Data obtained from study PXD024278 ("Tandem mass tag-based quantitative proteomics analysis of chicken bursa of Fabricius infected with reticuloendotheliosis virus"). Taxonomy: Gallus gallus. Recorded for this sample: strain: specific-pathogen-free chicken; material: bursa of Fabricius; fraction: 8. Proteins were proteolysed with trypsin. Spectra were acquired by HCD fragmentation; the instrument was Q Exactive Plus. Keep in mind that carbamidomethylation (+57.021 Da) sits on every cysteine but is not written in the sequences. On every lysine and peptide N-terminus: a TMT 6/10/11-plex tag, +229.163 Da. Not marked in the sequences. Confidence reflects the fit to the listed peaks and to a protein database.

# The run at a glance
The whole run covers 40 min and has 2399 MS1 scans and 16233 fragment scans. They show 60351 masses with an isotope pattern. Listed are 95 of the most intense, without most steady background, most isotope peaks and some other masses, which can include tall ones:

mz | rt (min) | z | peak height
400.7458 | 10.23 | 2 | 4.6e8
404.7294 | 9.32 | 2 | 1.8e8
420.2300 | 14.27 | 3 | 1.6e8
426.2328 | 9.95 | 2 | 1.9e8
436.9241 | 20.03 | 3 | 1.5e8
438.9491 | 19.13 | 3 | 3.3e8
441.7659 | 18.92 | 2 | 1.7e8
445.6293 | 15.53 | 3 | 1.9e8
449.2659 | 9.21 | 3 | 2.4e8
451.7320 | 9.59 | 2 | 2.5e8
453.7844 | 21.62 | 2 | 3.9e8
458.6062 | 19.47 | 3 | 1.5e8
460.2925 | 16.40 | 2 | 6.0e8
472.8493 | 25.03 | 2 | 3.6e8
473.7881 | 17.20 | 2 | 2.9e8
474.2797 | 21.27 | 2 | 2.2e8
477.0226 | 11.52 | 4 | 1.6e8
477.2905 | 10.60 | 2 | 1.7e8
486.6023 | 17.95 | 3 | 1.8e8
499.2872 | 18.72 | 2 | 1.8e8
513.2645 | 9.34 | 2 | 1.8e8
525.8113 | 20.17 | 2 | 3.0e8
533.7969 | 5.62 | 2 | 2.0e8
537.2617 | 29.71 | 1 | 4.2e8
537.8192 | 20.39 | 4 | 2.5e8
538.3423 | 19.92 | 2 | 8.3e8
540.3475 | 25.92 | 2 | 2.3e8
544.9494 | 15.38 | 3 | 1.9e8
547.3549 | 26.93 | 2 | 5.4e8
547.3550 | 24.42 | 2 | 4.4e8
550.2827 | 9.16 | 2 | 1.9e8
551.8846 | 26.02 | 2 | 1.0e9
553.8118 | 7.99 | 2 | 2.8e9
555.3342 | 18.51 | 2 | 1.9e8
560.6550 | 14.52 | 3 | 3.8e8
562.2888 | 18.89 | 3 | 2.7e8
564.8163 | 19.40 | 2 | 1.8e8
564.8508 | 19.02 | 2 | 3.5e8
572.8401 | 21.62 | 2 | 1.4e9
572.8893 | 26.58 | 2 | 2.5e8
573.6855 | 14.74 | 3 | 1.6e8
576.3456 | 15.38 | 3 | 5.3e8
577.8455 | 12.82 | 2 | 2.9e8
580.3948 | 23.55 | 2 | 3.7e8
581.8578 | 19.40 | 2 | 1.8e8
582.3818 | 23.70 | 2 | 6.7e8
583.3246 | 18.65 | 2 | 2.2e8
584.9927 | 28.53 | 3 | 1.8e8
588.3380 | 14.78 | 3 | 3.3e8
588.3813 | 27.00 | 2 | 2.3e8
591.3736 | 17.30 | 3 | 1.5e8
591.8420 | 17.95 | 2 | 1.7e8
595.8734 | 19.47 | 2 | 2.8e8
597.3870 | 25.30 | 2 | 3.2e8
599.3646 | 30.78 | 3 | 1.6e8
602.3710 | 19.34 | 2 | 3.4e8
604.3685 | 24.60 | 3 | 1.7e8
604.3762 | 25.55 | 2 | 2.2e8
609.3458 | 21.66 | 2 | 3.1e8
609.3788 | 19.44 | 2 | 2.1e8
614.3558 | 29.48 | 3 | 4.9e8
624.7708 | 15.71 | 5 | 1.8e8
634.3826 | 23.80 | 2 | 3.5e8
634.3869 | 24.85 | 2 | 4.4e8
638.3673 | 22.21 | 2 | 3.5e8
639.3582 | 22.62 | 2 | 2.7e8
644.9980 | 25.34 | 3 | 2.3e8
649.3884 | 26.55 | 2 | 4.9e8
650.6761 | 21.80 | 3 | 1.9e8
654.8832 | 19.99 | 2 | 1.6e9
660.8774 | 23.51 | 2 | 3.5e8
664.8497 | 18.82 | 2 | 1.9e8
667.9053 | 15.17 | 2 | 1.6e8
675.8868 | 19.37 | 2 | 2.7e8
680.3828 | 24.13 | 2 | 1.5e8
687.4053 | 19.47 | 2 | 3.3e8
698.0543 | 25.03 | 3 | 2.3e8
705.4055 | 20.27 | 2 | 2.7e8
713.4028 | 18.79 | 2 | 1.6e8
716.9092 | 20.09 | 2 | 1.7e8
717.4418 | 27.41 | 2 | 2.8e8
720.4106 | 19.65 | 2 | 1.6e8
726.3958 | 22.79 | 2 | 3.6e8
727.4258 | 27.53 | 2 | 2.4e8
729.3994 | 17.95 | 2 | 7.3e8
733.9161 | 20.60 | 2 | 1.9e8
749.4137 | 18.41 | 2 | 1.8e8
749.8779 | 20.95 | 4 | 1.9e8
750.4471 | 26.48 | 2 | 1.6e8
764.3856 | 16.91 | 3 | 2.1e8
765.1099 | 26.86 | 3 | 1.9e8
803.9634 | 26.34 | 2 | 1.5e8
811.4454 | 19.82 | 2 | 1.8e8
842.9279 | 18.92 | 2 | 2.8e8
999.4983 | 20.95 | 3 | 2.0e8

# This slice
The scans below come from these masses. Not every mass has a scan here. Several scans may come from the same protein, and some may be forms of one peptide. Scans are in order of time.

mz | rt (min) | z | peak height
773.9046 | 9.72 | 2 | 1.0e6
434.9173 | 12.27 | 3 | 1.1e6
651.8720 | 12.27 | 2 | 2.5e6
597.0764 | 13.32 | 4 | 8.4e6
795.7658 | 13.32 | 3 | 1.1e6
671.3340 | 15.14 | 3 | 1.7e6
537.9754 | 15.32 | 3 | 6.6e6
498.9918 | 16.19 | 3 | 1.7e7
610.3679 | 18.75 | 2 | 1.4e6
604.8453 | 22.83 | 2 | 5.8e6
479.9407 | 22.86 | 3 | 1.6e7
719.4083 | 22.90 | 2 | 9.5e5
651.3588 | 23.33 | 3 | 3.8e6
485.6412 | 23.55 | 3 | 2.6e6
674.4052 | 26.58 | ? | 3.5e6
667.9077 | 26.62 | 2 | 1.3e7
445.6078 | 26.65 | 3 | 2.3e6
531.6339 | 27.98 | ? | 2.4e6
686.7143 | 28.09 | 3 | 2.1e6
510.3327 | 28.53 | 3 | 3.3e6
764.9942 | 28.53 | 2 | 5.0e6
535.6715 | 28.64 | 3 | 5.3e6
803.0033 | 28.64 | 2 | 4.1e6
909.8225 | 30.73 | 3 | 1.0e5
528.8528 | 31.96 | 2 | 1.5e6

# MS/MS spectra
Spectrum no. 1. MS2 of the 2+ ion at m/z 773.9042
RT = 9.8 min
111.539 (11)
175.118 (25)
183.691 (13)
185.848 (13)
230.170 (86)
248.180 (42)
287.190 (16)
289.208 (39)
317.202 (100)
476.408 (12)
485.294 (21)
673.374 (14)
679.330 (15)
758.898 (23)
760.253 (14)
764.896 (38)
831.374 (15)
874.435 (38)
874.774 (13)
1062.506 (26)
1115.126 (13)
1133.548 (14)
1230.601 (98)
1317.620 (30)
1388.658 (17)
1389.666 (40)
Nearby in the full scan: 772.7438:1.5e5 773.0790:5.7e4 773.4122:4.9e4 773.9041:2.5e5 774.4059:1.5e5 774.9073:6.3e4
Fragment ions: 175.118: y1; 230.170: cleaved tag; 289.208: a1; 317.202: b1; 485.294: b3; 673.374: b5; 764.896: precursor-H2O++; 874.435: y8; 1062.506: y10; 1133.548: y11; 1230.601: y12
Plausible peptides:
#1 SPATSPVSSNSQR (0.90)

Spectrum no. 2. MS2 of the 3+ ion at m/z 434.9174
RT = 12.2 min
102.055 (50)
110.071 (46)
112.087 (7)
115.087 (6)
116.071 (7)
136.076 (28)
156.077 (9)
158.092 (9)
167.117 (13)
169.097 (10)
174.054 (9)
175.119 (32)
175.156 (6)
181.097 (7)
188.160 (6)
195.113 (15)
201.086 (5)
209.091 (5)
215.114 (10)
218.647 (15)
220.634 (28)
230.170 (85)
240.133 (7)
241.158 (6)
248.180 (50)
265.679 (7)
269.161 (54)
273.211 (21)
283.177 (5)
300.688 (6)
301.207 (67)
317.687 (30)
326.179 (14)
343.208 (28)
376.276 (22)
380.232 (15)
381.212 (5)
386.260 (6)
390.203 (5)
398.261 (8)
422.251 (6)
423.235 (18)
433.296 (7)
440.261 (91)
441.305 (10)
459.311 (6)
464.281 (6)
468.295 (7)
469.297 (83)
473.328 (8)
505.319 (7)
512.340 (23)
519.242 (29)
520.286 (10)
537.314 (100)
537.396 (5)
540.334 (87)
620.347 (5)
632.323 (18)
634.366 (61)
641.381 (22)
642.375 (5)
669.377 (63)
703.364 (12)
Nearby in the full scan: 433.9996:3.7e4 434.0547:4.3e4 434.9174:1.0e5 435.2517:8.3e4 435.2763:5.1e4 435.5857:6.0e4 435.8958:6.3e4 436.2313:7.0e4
Fragment ions: 102.055: imm(E); 112.087: imm(R-NH3); 158.092: y1-NH3; 167.117: internal PP-CO; 169.097: internal PA; 175.119: y1; 195.113: internal PP; 201.086: internal AE; 220.634: y4++; 230.170: cleaved tag; 240.133: internal PAA; 269.161: y5++; 273.211: a1; 301.207: b1; 317.687: y6++; 326.179: y3-NH3; 343.208: y3; 398.261: b2; 422.251: y4-H2O; 423.235: y4-NH3; 440.261: y4; 441.305: a3; 469.297: b3; 512.340: a4; 520.286: y5-NH3; 537.314: y5; 540.334: b4; 634.366: y6; 641.381: a5; 669.377: b5
Plausible peptides:
#1 APAAEPPPPAR (0.99)

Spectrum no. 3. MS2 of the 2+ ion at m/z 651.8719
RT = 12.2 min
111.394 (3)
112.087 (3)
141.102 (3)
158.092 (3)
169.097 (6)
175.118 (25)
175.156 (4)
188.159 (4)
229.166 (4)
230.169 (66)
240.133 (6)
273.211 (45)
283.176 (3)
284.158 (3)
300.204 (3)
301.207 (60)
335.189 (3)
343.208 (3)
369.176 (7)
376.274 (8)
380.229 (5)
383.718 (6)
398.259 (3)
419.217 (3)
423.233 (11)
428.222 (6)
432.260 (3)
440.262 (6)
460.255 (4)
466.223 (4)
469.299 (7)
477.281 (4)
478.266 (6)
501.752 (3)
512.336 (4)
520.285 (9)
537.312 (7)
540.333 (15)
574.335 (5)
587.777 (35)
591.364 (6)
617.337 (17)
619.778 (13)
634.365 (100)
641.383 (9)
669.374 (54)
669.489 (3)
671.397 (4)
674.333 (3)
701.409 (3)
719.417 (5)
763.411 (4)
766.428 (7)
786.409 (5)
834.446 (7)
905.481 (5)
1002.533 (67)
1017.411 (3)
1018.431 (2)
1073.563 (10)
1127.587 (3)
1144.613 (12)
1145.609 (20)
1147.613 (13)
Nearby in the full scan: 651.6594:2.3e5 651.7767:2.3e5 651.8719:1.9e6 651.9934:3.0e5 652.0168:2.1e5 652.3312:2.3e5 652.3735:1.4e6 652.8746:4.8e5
The same neutral mass as scan 2, at another charge and at about the same time. The peaks in common include scan 2's b3, b4, b5, y1, y3, y4, y5 and y6.
Fragment ions: 112.087: imm(R-NH3); 141.102: internal PA-CO; 158.092: y1-NH3; 169.097: internal PA; 175.118: y1; 230.169: cleaved tag; 240.133: internal PAA; 273.211: a1; 301.207: b1; 343.208: y3; 369.176: internal PAAE; 398.259: b2; 423.233: y4-NH3; 440.262: y4; 460.255: internal PPPPA; 469.299: b3; 512.336: a4; 520.285: y5-NH3; 537.312: y5; 540.333: b4; 617.337: y6-NH3; 634.365: y6; 641.383: a5; 669.374: b5; 763.411: y7; 766.428: b6; 834.446: y8; 905.481: y9; 1002.533: y10
Plausible peptides:
#1 APAAEPPPPAR (0.99)

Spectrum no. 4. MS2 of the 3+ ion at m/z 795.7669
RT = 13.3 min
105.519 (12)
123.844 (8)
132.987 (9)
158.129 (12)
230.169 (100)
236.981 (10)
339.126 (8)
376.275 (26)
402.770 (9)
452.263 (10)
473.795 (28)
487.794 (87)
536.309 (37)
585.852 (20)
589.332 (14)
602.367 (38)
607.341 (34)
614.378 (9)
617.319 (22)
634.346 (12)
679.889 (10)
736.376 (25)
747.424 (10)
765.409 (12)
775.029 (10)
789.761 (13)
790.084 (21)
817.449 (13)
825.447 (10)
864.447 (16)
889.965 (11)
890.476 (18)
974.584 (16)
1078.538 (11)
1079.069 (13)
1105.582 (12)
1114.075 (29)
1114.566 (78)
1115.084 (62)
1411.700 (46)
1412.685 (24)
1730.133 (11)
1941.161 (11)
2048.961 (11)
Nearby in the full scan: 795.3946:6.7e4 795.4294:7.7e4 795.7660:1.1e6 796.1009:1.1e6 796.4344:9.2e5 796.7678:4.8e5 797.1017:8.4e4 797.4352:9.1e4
Fragment ions: 230.169: cleaved tag; 376.275: y1; 452.263: a2; 487.794: b4++; 536.309: y2; 585.852: b6++; 589.332: a3; 607.341: y3; 617.319: b3; 679.889: b8++; 736.376: y4; 789.761: precursor-H2O+++; 790.084: precursor-NH3+++; 825.447: b10++; 864.447: y5; 889.965: b11++; 974.584: b4; 1411.700: y10
Plausible peptides:
#1 SYHKPVTSYQEACK (0.99)

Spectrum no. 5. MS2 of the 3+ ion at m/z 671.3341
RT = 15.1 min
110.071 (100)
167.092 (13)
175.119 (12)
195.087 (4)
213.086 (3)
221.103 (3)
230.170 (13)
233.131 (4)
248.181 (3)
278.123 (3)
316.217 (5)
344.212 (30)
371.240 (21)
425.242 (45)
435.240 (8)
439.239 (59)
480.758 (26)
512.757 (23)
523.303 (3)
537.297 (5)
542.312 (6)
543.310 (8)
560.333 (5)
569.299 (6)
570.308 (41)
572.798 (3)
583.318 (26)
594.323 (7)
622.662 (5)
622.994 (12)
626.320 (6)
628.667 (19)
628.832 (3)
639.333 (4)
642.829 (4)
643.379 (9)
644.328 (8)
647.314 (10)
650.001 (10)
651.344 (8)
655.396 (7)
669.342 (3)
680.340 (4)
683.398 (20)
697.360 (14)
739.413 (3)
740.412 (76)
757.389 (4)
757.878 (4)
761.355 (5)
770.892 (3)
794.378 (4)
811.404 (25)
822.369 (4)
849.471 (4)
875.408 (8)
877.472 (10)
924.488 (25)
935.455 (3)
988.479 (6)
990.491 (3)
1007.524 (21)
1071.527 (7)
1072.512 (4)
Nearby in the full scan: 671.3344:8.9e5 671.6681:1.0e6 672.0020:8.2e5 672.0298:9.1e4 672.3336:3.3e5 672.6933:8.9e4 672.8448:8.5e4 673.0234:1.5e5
Fragment ions: 110.071: imm(H); 167.092: internal GH-CO; 175.119: y1; 195.087: internal GH; 213.086: internal PD; 230.170: cleaved tag; 316.217: a1; 344.212: b1; 371.240: y3-CH4SO; 435.240: y3; 439.239: b6++; 512.757: b7++; 542.312: a3; 569.299: b8++; 570.308: b3; 583.318: y5-CH4SO; 626.320: b9++; 647.314: y5; 650.001: precursor-CH4SO+++; 655.396: a4; 683.398: b4; 697.360: y6-CH4SO; 740.412: b5; 761.355: y6; 811.404: y7-CH4SO; 849.471: a6; 875.408: y7; 877.472: b6; 924.488: y8-CH4SO; 988.479: y8; 1071.527: y9-CH4SO
Plausible peptides:
#1 NPEIGHM(+15.99)LNNPDIM(+15.99)R (0.99)

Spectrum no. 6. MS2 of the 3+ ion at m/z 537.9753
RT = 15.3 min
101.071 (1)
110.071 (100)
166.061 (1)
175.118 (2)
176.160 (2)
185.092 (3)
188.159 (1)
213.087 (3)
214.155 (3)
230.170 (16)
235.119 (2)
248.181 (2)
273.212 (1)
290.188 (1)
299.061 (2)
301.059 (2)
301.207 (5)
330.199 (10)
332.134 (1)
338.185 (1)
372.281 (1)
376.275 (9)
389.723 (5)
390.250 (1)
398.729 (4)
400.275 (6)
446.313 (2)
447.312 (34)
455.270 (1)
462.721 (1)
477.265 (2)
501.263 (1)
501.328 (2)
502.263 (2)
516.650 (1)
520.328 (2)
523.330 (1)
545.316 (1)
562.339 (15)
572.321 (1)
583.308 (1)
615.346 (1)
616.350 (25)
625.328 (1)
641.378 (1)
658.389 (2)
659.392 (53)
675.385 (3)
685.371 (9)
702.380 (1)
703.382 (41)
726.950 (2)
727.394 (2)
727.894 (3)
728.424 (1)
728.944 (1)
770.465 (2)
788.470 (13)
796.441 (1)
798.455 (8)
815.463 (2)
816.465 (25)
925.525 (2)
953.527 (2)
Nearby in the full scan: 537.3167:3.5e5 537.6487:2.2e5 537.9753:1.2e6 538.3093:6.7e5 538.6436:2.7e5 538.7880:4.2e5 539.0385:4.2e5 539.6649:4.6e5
Fragment ions: 110.071: imm(H); 185.092: internal PD-CO; 213.087: internal PD; 230.170: cleaved tag; 235.119: internal HP; 273.212: a1; 301.207: b1; 330.199: y4++; 338.185: internal SLH; 372.281: a2; 376.275: y1; 389.723: y5-H2O++; 398.729: y5++; 400.275: b2; 447.312: y2; 455.270: y6++; 477.265: b7++; 501.328: b3; 545.316: y3-NH3; 562.339: y3; 583.308: b9++; 616.350: b4; 641.378: y4-H2O; 659.392: y4; 675.385: a5; 685.371: b5-H2O; 703.382: b5; 788.470: a6; 798.455: b6-H2O; 816.465: b6; 925.525: a7; 953.527: b7
Plausible peptides:
#1 AVTDSLHPDAK (0.99)

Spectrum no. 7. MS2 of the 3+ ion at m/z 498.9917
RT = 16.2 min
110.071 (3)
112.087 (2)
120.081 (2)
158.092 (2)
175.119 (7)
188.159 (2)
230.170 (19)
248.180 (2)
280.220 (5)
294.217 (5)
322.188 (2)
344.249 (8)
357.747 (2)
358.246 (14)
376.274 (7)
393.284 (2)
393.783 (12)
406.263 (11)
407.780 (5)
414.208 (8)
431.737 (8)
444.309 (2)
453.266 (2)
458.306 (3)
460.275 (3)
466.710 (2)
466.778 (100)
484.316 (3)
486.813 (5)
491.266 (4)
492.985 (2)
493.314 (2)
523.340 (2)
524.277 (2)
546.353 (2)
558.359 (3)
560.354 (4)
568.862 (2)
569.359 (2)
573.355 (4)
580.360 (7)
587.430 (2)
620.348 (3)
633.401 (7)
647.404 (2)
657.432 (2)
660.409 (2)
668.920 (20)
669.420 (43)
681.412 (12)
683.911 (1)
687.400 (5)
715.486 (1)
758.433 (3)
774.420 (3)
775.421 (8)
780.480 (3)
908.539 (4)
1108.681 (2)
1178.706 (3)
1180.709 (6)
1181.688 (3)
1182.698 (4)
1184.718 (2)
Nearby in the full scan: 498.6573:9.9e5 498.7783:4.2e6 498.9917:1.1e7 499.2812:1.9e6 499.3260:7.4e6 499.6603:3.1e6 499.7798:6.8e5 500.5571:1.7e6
Fragment ions: 120.081: imm(F); 230.170: cleaved tag; 294.217: b1++; 358.246: b2++; 376.274: y1; 407.780: b3++; 458.306: b4++; 486.813: b5++; 492.985: precursor-H2O+++; 493.314: precursor-NH3+++; 523.340: y2; 560.354: b6++; 580.360: y3; 587.430: b1; 681.412: y4; 715.486: b2; 780.480: y5; 908.539: y6
Plausible peptides:
#1 KQVTGFK (0.99)

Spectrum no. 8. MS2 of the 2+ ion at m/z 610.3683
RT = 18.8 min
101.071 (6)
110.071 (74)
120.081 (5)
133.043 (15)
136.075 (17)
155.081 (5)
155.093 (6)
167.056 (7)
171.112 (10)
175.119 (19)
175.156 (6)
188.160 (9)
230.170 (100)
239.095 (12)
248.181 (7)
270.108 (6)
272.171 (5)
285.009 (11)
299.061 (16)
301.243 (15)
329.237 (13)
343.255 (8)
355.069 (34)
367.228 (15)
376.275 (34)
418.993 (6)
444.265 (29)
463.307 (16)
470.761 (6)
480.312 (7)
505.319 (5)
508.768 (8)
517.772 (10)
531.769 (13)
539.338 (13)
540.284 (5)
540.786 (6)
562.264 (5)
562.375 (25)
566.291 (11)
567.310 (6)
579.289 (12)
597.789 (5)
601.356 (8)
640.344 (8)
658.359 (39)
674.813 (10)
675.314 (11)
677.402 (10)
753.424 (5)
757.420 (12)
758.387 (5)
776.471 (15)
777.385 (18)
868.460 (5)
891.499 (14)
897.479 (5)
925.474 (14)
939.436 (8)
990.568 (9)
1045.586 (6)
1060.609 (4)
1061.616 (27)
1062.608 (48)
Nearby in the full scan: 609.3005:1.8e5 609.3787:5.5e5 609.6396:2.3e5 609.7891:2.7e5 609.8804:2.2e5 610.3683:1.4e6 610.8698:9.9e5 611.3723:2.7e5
Fragment ions: 230.170: cleaved tag; 301.243: a1; 329.237: b1; 376.275: y1; 444.265: b2; 463.307: y2; 562.375: y3; 601.356: precursor-H2O++; 640.344: b4-H2O; 658.359: b4; 677.402: y4; 776.471: y5; 891.499: y6
Plausible peptides:
#1 VDVDVSK (0.99)

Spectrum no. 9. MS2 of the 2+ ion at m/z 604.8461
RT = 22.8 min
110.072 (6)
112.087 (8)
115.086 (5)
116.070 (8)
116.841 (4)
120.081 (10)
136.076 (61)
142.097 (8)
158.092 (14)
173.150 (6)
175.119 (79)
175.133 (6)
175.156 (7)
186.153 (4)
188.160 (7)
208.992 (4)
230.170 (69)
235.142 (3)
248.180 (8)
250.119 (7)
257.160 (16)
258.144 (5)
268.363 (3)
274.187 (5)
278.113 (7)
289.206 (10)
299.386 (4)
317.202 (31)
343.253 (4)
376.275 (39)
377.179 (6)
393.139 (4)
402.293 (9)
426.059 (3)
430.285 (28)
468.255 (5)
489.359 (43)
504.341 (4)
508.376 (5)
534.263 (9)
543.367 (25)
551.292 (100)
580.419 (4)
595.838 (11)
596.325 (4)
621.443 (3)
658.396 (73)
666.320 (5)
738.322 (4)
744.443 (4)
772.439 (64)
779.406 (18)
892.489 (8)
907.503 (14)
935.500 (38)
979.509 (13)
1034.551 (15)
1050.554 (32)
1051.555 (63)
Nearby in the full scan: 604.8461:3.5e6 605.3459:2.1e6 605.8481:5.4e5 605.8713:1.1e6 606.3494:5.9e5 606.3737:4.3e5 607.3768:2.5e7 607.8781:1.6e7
Fragment ions: 112.087: imm(R-NH3); 136.076: imm(Y); 158.092: y1-NH3; 175.119: y1; 230.170: cleaved tag; 250.119: internal NY-CO; 257.160: y2-NH3; 274.187: y2; 278.113: internal NY; 289.206: a1; 317.202: b1; 377.179: internal NYV; 393.139: internal DNY; 402.293: a2; 430.285: b2; 534.263: y4-NH3; 543.367: b3; 551.292: y4; 595.838: precursor-H2O++; 658.396: b4; 666.320: y5; 744.443: a5; 772.439: b5; 779.406: y6; 892.489: y7; 907.503: a6; 935.500: b6
Plausible peptides:
#1 SILDNYVR (0.99)

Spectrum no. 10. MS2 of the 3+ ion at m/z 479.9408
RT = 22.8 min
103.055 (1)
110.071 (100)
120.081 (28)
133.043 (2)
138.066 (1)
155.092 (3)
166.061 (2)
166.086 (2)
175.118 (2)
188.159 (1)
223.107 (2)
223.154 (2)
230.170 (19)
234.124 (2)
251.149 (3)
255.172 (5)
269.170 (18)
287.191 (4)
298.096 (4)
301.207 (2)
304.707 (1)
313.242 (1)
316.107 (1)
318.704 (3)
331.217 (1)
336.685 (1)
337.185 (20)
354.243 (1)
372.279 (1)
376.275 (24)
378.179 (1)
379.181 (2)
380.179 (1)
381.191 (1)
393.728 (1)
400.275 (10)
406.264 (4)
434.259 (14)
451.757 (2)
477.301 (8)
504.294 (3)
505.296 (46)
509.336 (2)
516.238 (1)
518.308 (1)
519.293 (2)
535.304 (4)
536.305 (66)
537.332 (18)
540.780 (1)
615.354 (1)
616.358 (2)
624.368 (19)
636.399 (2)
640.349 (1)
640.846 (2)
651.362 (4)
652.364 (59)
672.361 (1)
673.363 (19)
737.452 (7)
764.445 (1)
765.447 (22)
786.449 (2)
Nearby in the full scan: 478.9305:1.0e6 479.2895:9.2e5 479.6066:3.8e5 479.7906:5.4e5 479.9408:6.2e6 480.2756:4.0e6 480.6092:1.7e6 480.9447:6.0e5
Fragment ions: 110.071: imm(H); 120.081: imm(F); 133.043: imm(C(cam)); 223.154: internal LH-CO; 230.170: cleaved tag; 251.149: internal LH; 287.191: b1; 298.096: internal HC; 337.185: y3++; 376.275: y1; 393.728: y4++; 406.264: a2; 434.259: b2; 451.757: b6++; 477.301: a3; 505.296: b3; 536.305: y2; 624.368: a4; 652.364: b4; 673.363: y3; 737.452: a5; 765.447: b5; 786.449: y4
Plausible peptides:
#1 GFAFLHCK (0.99)

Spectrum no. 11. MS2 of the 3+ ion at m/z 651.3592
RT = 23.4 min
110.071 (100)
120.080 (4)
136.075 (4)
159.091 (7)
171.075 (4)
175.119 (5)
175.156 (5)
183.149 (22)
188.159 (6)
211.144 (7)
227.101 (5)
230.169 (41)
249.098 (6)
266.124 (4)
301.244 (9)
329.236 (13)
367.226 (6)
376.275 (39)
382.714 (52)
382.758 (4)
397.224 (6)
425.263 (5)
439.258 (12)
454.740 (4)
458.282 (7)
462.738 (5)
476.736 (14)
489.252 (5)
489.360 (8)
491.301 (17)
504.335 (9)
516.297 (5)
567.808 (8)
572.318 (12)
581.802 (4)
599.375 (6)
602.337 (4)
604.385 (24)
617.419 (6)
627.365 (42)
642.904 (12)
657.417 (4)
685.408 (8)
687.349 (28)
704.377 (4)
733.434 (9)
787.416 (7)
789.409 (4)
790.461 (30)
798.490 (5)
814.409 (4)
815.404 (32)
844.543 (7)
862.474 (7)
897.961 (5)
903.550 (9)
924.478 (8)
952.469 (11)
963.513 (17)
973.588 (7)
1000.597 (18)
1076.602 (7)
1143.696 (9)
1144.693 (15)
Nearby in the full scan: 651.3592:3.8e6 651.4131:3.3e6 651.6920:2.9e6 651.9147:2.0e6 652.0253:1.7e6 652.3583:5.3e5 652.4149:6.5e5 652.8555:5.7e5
Fragment ions: 110.071: imm(H); 159.091: imm(W); 183.149: internal PI-CO; 211.144: internal PI; 230.169: cleaved tag; 266.124: internal QH; 301.244: a1; 329.236: b1; 376.275: y1; 397.224: internal PIW; 476.736: b6++; 491.301: y2; 572.318: b3; 581.802: b8++; 604.385: y3; 687.349: b4; 787.416: a5; 790.461: y4; 815.404: b5; 903.550: y5; 952.469: b6; 1000.597: y6
Plausible peptides:
#1 VQDDQHPIWLDK (0.99)

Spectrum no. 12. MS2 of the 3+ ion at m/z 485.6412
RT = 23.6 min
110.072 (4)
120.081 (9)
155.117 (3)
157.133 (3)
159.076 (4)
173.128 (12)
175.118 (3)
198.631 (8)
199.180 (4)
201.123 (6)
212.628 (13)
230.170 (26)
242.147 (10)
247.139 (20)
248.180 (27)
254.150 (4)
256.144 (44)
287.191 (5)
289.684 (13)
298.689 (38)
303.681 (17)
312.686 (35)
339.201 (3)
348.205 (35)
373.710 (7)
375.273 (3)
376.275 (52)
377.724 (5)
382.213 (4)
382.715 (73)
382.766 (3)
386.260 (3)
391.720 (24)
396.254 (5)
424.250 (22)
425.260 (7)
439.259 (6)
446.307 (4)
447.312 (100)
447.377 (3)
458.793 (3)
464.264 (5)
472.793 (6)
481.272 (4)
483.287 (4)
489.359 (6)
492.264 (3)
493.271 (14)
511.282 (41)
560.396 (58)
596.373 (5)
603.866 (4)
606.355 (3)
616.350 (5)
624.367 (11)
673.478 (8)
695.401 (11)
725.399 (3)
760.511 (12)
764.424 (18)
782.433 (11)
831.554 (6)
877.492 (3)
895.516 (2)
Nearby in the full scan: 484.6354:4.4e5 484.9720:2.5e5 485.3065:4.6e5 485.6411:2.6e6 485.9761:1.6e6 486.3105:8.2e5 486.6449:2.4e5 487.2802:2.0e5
Fragment ions: 110.072: imm(H); 159.076: internal AS; 173.128: internal SL-CO; 201.123: internal SL; 212.628: b2++; 230.170: cleaved tag; 247.139: b3-H2O++; 256.144: b3++; 287.191: b1; 303.681: b4-H2O++; 312.686: b4++; 339.201: b5-H2O++; 348.205: b5++; 376.275: y1; 382.715: b6-H2O++; 391.720: b6++; 396.254: a2; 424.250: b2; 439.259: b7-H2O++; 447.312: y2; 483.287: a3; 493.271: b3-H2O; 511.282: b3; 560.396: y3; 596.373: a4; 606.355: b4-H2O; 624.367: b4; 673.478: y4; 695.401: b5; 760.511: y5; 764.424: b6-H2O; 782.433: b6; 831.554: y6; 895.516: b7
Plausible peptides:
#1 GHSLASLLAK (0.99)

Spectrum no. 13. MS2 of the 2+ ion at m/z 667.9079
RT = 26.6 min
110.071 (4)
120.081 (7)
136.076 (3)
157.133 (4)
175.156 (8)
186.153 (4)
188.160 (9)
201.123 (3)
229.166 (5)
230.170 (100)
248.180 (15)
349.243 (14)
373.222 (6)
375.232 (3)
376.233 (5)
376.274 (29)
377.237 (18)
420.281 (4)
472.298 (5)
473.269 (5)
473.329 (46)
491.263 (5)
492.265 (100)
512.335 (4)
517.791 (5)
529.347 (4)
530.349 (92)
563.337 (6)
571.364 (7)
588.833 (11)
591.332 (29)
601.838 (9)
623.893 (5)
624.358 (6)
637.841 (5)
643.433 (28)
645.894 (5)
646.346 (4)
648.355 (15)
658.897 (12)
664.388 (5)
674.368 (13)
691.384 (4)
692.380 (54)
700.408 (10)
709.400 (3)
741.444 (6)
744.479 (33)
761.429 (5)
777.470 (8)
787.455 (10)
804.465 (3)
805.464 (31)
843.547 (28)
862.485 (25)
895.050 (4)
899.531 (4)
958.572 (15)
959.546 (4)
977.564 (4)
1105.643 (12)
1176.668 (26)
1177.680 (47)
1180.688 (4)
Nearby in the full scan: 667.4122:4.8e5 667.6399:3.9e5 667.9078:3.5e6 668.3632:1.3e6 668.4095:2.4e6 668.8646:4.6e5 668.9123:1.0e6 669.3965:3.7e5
Fragment ions: 120.081: imm(F); 201.123: internal VT; 230.170: cleaved tag; 349.243: a1; 376.274: y1; 377.237: b1; 473.329: y2; 492.265: b2; 512.335: y3-H2O; 530.349: y3; 563.337: a3; 591.332: b3; 643.433: y4; 658.897: precursor-H2O++; 664.388: a4; 674.368: b4-H2O; 692.380: b4; 744.479: y5; 777.470: a5; 787.455: b5-H2O; 805.464: b5; 843.547: y6; 862.485: b6; 958.572: y7; 959.546: b7
Plausible peptides:
#1 FDVTIGPK (0.99)

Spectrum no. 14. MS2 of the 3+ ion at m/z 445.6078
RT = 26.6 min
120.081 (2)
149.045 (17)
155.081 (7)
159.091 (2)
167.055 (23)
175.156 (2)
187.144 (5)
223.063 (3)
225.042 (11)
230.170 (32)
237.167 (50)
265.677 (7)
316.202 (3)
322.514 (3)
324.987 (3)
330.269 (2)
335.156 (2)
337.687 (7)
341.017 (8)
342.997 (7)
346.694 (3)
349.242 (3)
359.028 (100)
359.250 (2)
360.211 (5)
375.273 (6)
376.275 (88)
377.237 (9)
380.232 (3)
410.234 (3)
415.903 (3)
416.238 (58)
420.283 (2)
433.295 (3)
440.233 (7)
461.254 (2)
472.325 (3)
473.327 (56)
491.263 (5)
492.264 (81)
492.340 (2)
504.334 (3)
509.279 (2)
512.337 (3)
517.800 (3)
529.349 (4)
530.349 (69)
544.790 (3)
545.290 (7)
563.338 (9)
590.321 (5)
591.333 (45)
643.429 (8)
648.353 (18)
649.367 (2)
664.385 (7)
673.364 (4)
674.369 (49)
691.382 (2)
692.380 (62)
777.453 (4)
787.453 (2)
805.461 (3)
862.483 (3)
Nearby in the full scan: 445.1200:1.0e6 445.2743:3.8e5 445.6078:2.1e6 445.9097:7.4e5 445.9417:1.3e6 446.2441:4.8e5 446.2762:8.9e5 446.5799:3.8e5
The same neutral mass as scan 13, at another charge and at about the same time. The peaks in common include that scan's b3, b4, b5, b6, y1, y2, y3 and y4.
Fragment ions: 120.081: imm(F); 155.081: internal GP; 230.170: cleaved tag; 237.167: y2++; 265.677: y3++; 349.242: a1; 359.250: y1-NH3; 376.275: y1; 377.237: b1; 473.327: y2; 492.264: b2; 512.337: y3-H2O; 530.349: y3; 563.338: a3; 591.333: b3; 643.429: y4; 664.385: a4; 674.369: b4-H2O; 692.380: b4; 787.453: b5-H2O; 805.461: b5; 862.483: b6
Plausible peptides:
#1 FDVTIGPK (0.99)

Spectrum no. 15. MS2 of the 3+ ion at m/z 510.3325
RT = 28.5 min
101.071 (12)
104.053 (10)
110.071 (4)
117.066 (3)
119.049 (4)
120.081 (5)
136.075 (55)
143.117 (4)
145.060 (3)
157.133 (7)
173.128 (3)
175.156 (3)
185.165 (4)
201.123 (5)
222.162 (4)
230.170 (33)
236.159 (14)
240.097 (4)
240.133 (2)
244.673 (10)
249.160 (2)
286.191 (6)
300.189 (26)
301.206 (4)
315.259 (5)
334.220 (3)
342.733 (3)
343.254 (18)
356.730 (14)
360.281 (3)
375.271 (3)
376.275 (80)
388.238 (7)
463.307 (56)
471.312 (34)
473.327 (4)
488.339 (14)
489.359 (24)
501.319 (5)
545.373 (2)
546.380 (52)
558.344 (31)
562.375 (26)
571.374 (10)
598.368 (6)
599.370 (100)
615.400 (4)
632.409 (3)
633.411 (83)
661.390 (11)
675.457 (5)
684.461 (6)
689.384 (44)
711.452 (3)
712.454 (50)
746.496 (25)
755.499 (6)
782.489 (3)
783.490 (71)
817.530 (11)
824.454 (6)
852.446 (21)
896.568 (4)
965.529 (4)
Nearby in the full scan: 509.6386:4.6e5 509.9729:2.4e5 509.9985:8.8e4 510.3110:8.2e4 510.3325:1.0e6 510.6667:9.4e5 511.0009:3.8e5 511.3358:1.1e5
Fragment ions: 101.071: imm(Q); 117.066: internal SG-CO; 145.060: internal SG; 173.128: internal IS-CO; 201.123: internal IS; 230.170: cleaved tag; 315.259: a1; 343.254: b1; 376.275: y1; 471.312: b2; 489.359: y2; 546.380: y3; 571.374: a3; 599.370: b3; 615.400: y4-H2O; 633.411: y4; 684.461: a4; 712.454: b4; 746.496: y5; 755.499: a5; 783.490: b5; 817.530: y6; 896.568: b6
Plausible peptides:
#1 IQQLAISGLK (0.99)

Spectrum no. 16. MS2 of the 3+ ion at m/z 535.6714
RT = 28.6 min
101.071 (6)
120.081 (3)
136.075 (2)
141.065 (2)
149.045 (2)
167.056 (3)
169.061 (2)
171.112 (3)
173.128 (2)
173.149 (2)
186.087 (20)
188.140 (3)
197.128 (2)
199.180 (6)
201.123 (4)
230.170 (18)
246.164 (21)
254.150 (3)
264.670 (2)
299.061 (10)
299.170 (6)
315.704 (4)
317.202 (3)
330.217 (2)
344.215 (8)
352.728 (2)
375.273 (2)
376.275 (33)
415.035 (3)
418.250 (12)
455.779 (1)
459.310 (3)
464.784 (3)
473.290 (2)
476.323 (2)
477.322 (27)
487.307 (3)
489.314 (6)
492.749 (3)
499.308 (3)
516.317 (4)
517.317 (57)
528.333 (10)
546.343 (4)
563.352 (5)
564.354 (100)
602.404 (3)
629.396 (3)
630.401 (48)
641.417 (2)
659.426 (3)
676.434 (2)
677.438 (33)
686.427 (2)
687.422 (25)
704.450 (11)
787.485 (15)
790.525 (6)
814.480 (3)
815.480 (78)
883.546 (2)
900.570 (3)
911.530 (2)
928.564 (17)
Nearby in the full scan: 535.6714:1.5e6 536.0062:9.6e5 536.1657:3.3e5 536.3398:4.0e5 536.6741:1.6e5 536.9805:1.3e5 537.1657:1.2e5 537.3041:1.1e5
Fragment ions: 101.071: imm(Q); 171.112: internal IG; 173.128: internal TV-CO; 186.087: internal GQ; 201.123: internal TV; 230.170: cleaved tag; 299.170: internal IGQ; 317.202: b1; 330.217: y4-H2O++; 376.275: y1; 418.250: b2; 459.310: y2-H2O; 477.322: y2; 499.308: b3-H2O; 517.317: b3; 546.343: y3-H2O; 564.354: y3; 602.404: a4; 630.401: b4; 659.426: y4-H2O; 677.438: y4; 687.422: b5; 787.485: a6; 790.525: y5; 815.480: b6; 900.570: y6-H2O; 911.530: b7-NH3; 928.564: b7
Plausible peptides:
#1 STVIGQLISTK (0.99)

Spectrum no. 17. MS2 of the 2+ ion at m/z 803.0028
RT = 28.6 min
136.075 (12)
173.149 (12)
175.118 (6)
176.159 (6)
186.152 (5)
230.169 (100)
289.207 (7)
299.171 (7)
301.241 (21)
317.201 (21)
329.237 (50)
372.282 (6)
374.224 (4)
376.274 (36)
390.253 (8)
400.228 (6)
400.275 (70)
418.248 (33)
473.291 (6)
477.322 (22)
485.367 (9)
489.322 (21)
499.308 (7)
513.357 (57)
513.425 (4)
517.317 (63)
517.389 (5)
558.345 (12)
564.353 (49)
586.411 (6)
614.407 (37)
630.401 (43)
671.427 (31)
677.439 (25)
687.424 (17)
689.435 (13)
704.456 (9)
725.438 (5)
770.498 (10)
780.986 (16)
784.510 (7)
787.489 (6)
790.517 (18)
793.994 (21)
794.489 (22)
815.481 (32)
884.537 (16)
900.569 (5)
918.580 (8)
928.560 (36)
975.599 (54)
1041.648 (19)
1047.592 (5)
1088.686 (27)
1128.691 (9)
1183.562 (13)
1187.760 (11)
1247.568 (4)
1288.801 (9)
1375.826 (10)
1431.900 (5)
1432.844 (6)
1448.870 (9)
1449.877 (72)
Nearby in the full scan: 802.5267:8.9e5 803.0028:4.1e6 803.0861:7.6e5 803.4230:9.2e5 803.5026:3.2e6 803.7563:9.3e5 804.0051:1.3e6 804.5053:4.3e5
The same neutral mass as scan 16, at another charge and at about the same time. The peaks in common include scan 16's b5, b6, b7, y1, y2, y3, y4 and y5.
Fragment ions: 230.169: cleaved tag; 289.207: a1; 299.171: internal IGQ; 317.201: b1; 376.274: y1; 390.253: a2; 418.248: b2; 477.322: y2; 489.322: a3; 499.308: b3-H2O; 517.317: b3; 564.353: y3; 630.401: b4; 677.439: y4; 687.424: b5; 787.489: a6; 790.517: y5; 793.994: precursor-H2O++; 794.489: precursor-NH3++; 815.481: b6; 900.569: y6-H2O; 918.580: y6; 928.560: b7; 975.599: y7; 1041.648: b8; 1088.686: y8; 1128.691: b9; 1187.760: y9; 1288.801: y10
Plausible peptides:
#1 STVIGQLISTK (0.99)
Likely interfering peptide: TNLIVNYLPQNM(+15.99)TQDELR (3+), giving 175.118: y1; 558.345: b3; 671.427: b4; 770.498: b5; 884.537: b6; 1247.568: y10

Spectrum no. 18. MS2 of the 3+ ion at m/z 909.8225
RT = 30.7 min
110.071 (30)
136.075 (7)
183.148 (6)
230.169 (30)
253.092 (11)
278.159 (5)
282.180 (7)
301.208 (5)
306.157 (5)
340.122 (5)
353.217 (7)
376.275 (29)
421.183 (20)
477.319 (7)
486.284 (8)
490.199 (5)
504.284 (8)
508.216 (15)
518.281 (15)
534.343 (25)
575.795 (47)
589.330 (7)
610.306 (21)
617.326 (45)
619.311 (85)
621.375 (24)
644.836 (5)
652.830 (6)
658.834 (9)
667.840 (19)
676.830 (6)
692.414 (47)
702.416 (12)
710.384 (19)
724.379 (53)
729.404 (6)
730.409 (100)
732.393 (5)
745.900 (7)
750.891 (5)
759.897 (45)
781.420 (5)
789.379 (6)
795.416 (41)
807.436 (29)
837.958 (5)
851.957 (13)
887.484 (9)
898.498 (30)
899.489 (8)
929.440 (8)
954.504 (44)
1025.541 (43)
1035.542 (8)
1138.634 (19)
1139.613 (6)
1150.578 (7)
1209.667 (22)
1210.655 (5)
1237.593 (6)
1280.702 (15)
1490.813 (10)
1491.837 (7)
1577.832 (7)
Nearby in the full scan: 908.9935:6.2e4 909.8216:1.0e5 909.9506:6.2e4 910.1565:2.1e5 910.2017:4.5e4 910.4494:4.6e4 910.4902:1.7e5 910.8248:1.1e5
Fragment ions: 110.071: imm(H); 230.169: cleaved tag; 253.092: internal HD; 282.180: internal IPA; 301.208: b1; 306.157: internal PAH; 340.122: internal HDS; 353.217: internal PLAA; 376.275: y1; 421.183: internal PAHD; 477.319: y2; 486.284: b3; 508.216: internal PAHDS; 518.281: b8++; 534.343: y3; 575.795: b9++; 589.330: a4; 610.306: b10-H2O++; 617.326: b4; 619.311: b10++; 621.375: y4; 658.834: b11-H2O++; 667.840: b11++; 692.414: y5; 702.416: a5; 724.379: b12++; 730.409: b5; 750.891: b13-H2O++; 759.897: b13++; 795.416: b14++; 807.436: y6; 851.957: b15++; 887.484: b16++; 898.498: b7; 954.504: y7; 1025.541: y8; 1138.634: y9; 1150.578: b9; 1209.667: y10; 1280.702: y11
Plausible peptides:
#1 AANMIPAHDSPLAALAFDASGTK (0.99)

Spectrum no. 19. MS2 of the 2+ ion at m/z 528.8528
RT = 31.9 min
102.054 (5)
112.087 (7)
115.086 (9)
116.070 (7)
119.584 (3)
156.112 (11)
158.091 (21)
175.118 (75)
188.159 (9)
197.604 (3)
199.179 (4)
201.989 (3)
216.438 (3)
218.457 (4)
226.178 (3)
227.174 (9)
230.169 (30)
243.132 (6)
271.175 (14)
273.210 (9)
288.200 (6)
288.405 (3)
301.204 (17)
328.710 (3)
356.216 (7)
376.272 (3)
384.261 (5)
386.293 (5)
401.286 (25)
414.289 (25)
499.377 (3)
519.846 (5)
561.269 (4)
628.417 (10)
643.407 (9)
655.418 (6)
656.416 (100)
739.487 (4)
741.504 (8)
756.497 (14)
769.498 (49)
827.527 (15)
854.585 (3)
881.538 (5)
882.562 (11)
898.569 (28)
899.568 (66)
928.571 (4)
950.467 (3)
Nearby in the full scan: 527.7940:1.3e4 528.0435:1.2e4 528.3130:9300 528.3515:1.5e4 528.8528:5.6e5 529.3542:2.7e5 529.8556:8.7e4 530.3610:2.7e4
Fragment ions: 102.054: imm(E); 112.087: imm(R-NH3); 158.091: y1-NH3; 175.118: y1; 199.179: internal LL-CO; 227.174: internal LL; 230.169: cleaved tag; 243.132: internal LE; 271.175: y2-NH3; 273.210: a1; 288.200: y2; 301.204: b1; 356.216: internal LLE; 384.261: y3-NH3; 386.293: a2; 401.286: y3; 414.289: b2; 499.377: a3; 519.846: precursor-H2O++; 628.417: a4; 643.407: y5; 656.416: b4; 741.504: a5; 756.497: y6; 769.498: b5
Plausible peptides:
#1 ALLELLR (0.90)

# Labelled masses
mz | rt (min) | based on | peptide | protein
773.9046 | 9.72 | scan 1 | SPATSPVSSNSQR | BIRC6
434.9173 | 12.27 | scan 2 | APAAEPPPPAR | SNX18
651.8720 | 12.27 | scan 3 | APAAEPPPPAR | SNX18
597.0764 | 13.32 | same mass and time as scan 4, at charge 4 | SYHKPVTSYQEACK | POLL
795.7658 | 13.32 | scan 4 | SYHKPVTSYQEACK | POLL
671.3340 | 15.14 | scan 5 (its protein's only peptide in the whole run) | NPEIGHM(+15.99)LNNPDIM(+15.99)R | UBQLN1 (rests on one peptide)
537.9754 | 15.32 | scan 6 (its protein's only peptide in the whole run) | AVTDSLHPDAK | INPP5B (rests on one peptide)
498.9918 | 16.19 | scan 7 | KQVTGFK | SNX18
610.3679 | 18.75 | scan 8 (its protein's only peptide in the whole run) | VDVDVSK | CXorf57 (rests on one peptide)
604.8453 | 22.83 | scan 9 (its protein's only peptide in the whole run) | SILDNYVR | PLG (rests on one peptide)
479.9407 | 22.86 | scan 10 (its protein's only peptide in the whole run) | GFAFLHCK | SUPT5H (rests on one peptide)
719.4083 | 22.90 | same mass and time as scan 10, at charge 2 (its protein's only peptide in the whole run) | GFAFLHCK | SUPT5H (rests on one peptide)
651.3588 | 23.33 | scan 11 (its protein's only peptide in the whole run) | VQDDQHPIWLDK | NDUFAF1 (rests on one peptide)
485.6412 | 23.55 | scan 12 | GHSLASLLAK | BIRC6
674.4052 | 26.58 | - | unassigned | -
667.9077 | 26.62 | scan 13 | FDVTIGPK | AP3M1
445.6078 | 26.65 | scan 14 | FDVTIGPK | AP3M1
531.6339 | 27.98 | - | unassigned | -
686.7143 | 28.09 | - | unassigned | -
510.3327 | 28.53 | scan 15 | IQQLAISGLK | AP3M1
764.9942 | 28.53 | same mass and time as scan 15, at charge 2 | IQQLAISGLK | AP3M1
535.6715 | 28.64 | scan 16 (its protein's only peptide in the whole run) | STVIGQLISTK | TGM3 (rests on one peptide)
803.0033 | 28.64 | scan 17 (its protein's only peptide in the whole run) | STVIGQLISTK | TGM3 (rests on one peptide)
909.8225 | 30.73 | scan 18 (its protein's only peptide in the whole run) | AANMIPAHDSPLAALAFDASGTK | WIPI2 (rests on one peptide)
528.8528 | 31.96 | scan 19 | ALLELLR | BIRC6

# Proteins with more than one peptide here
- Scans 1, 12 and 19: 3 peptides of Dual E2 ubiquitin-conjugating enzyme/E3 ubiquitin-protein ligase BIRC6 (BIRC6, A0A8V0XP61). These scans cover residues 322-334, 1013-1022 and 4164-4170 of its 4626 residues.
- Scans 2, 3 and 7: 2 peptides of Sorting nexin (SNX18, E1C4N7). These scans cover residues 61-71 and 432-438 of its 601 residues.
- Scans 13, 14 and 15: 2 peptides of AP-3 complex subunit mu-1 (AP3M1, Q5ZMP7). These scans cover residues 291-298 and 379-388 of its 418 residues.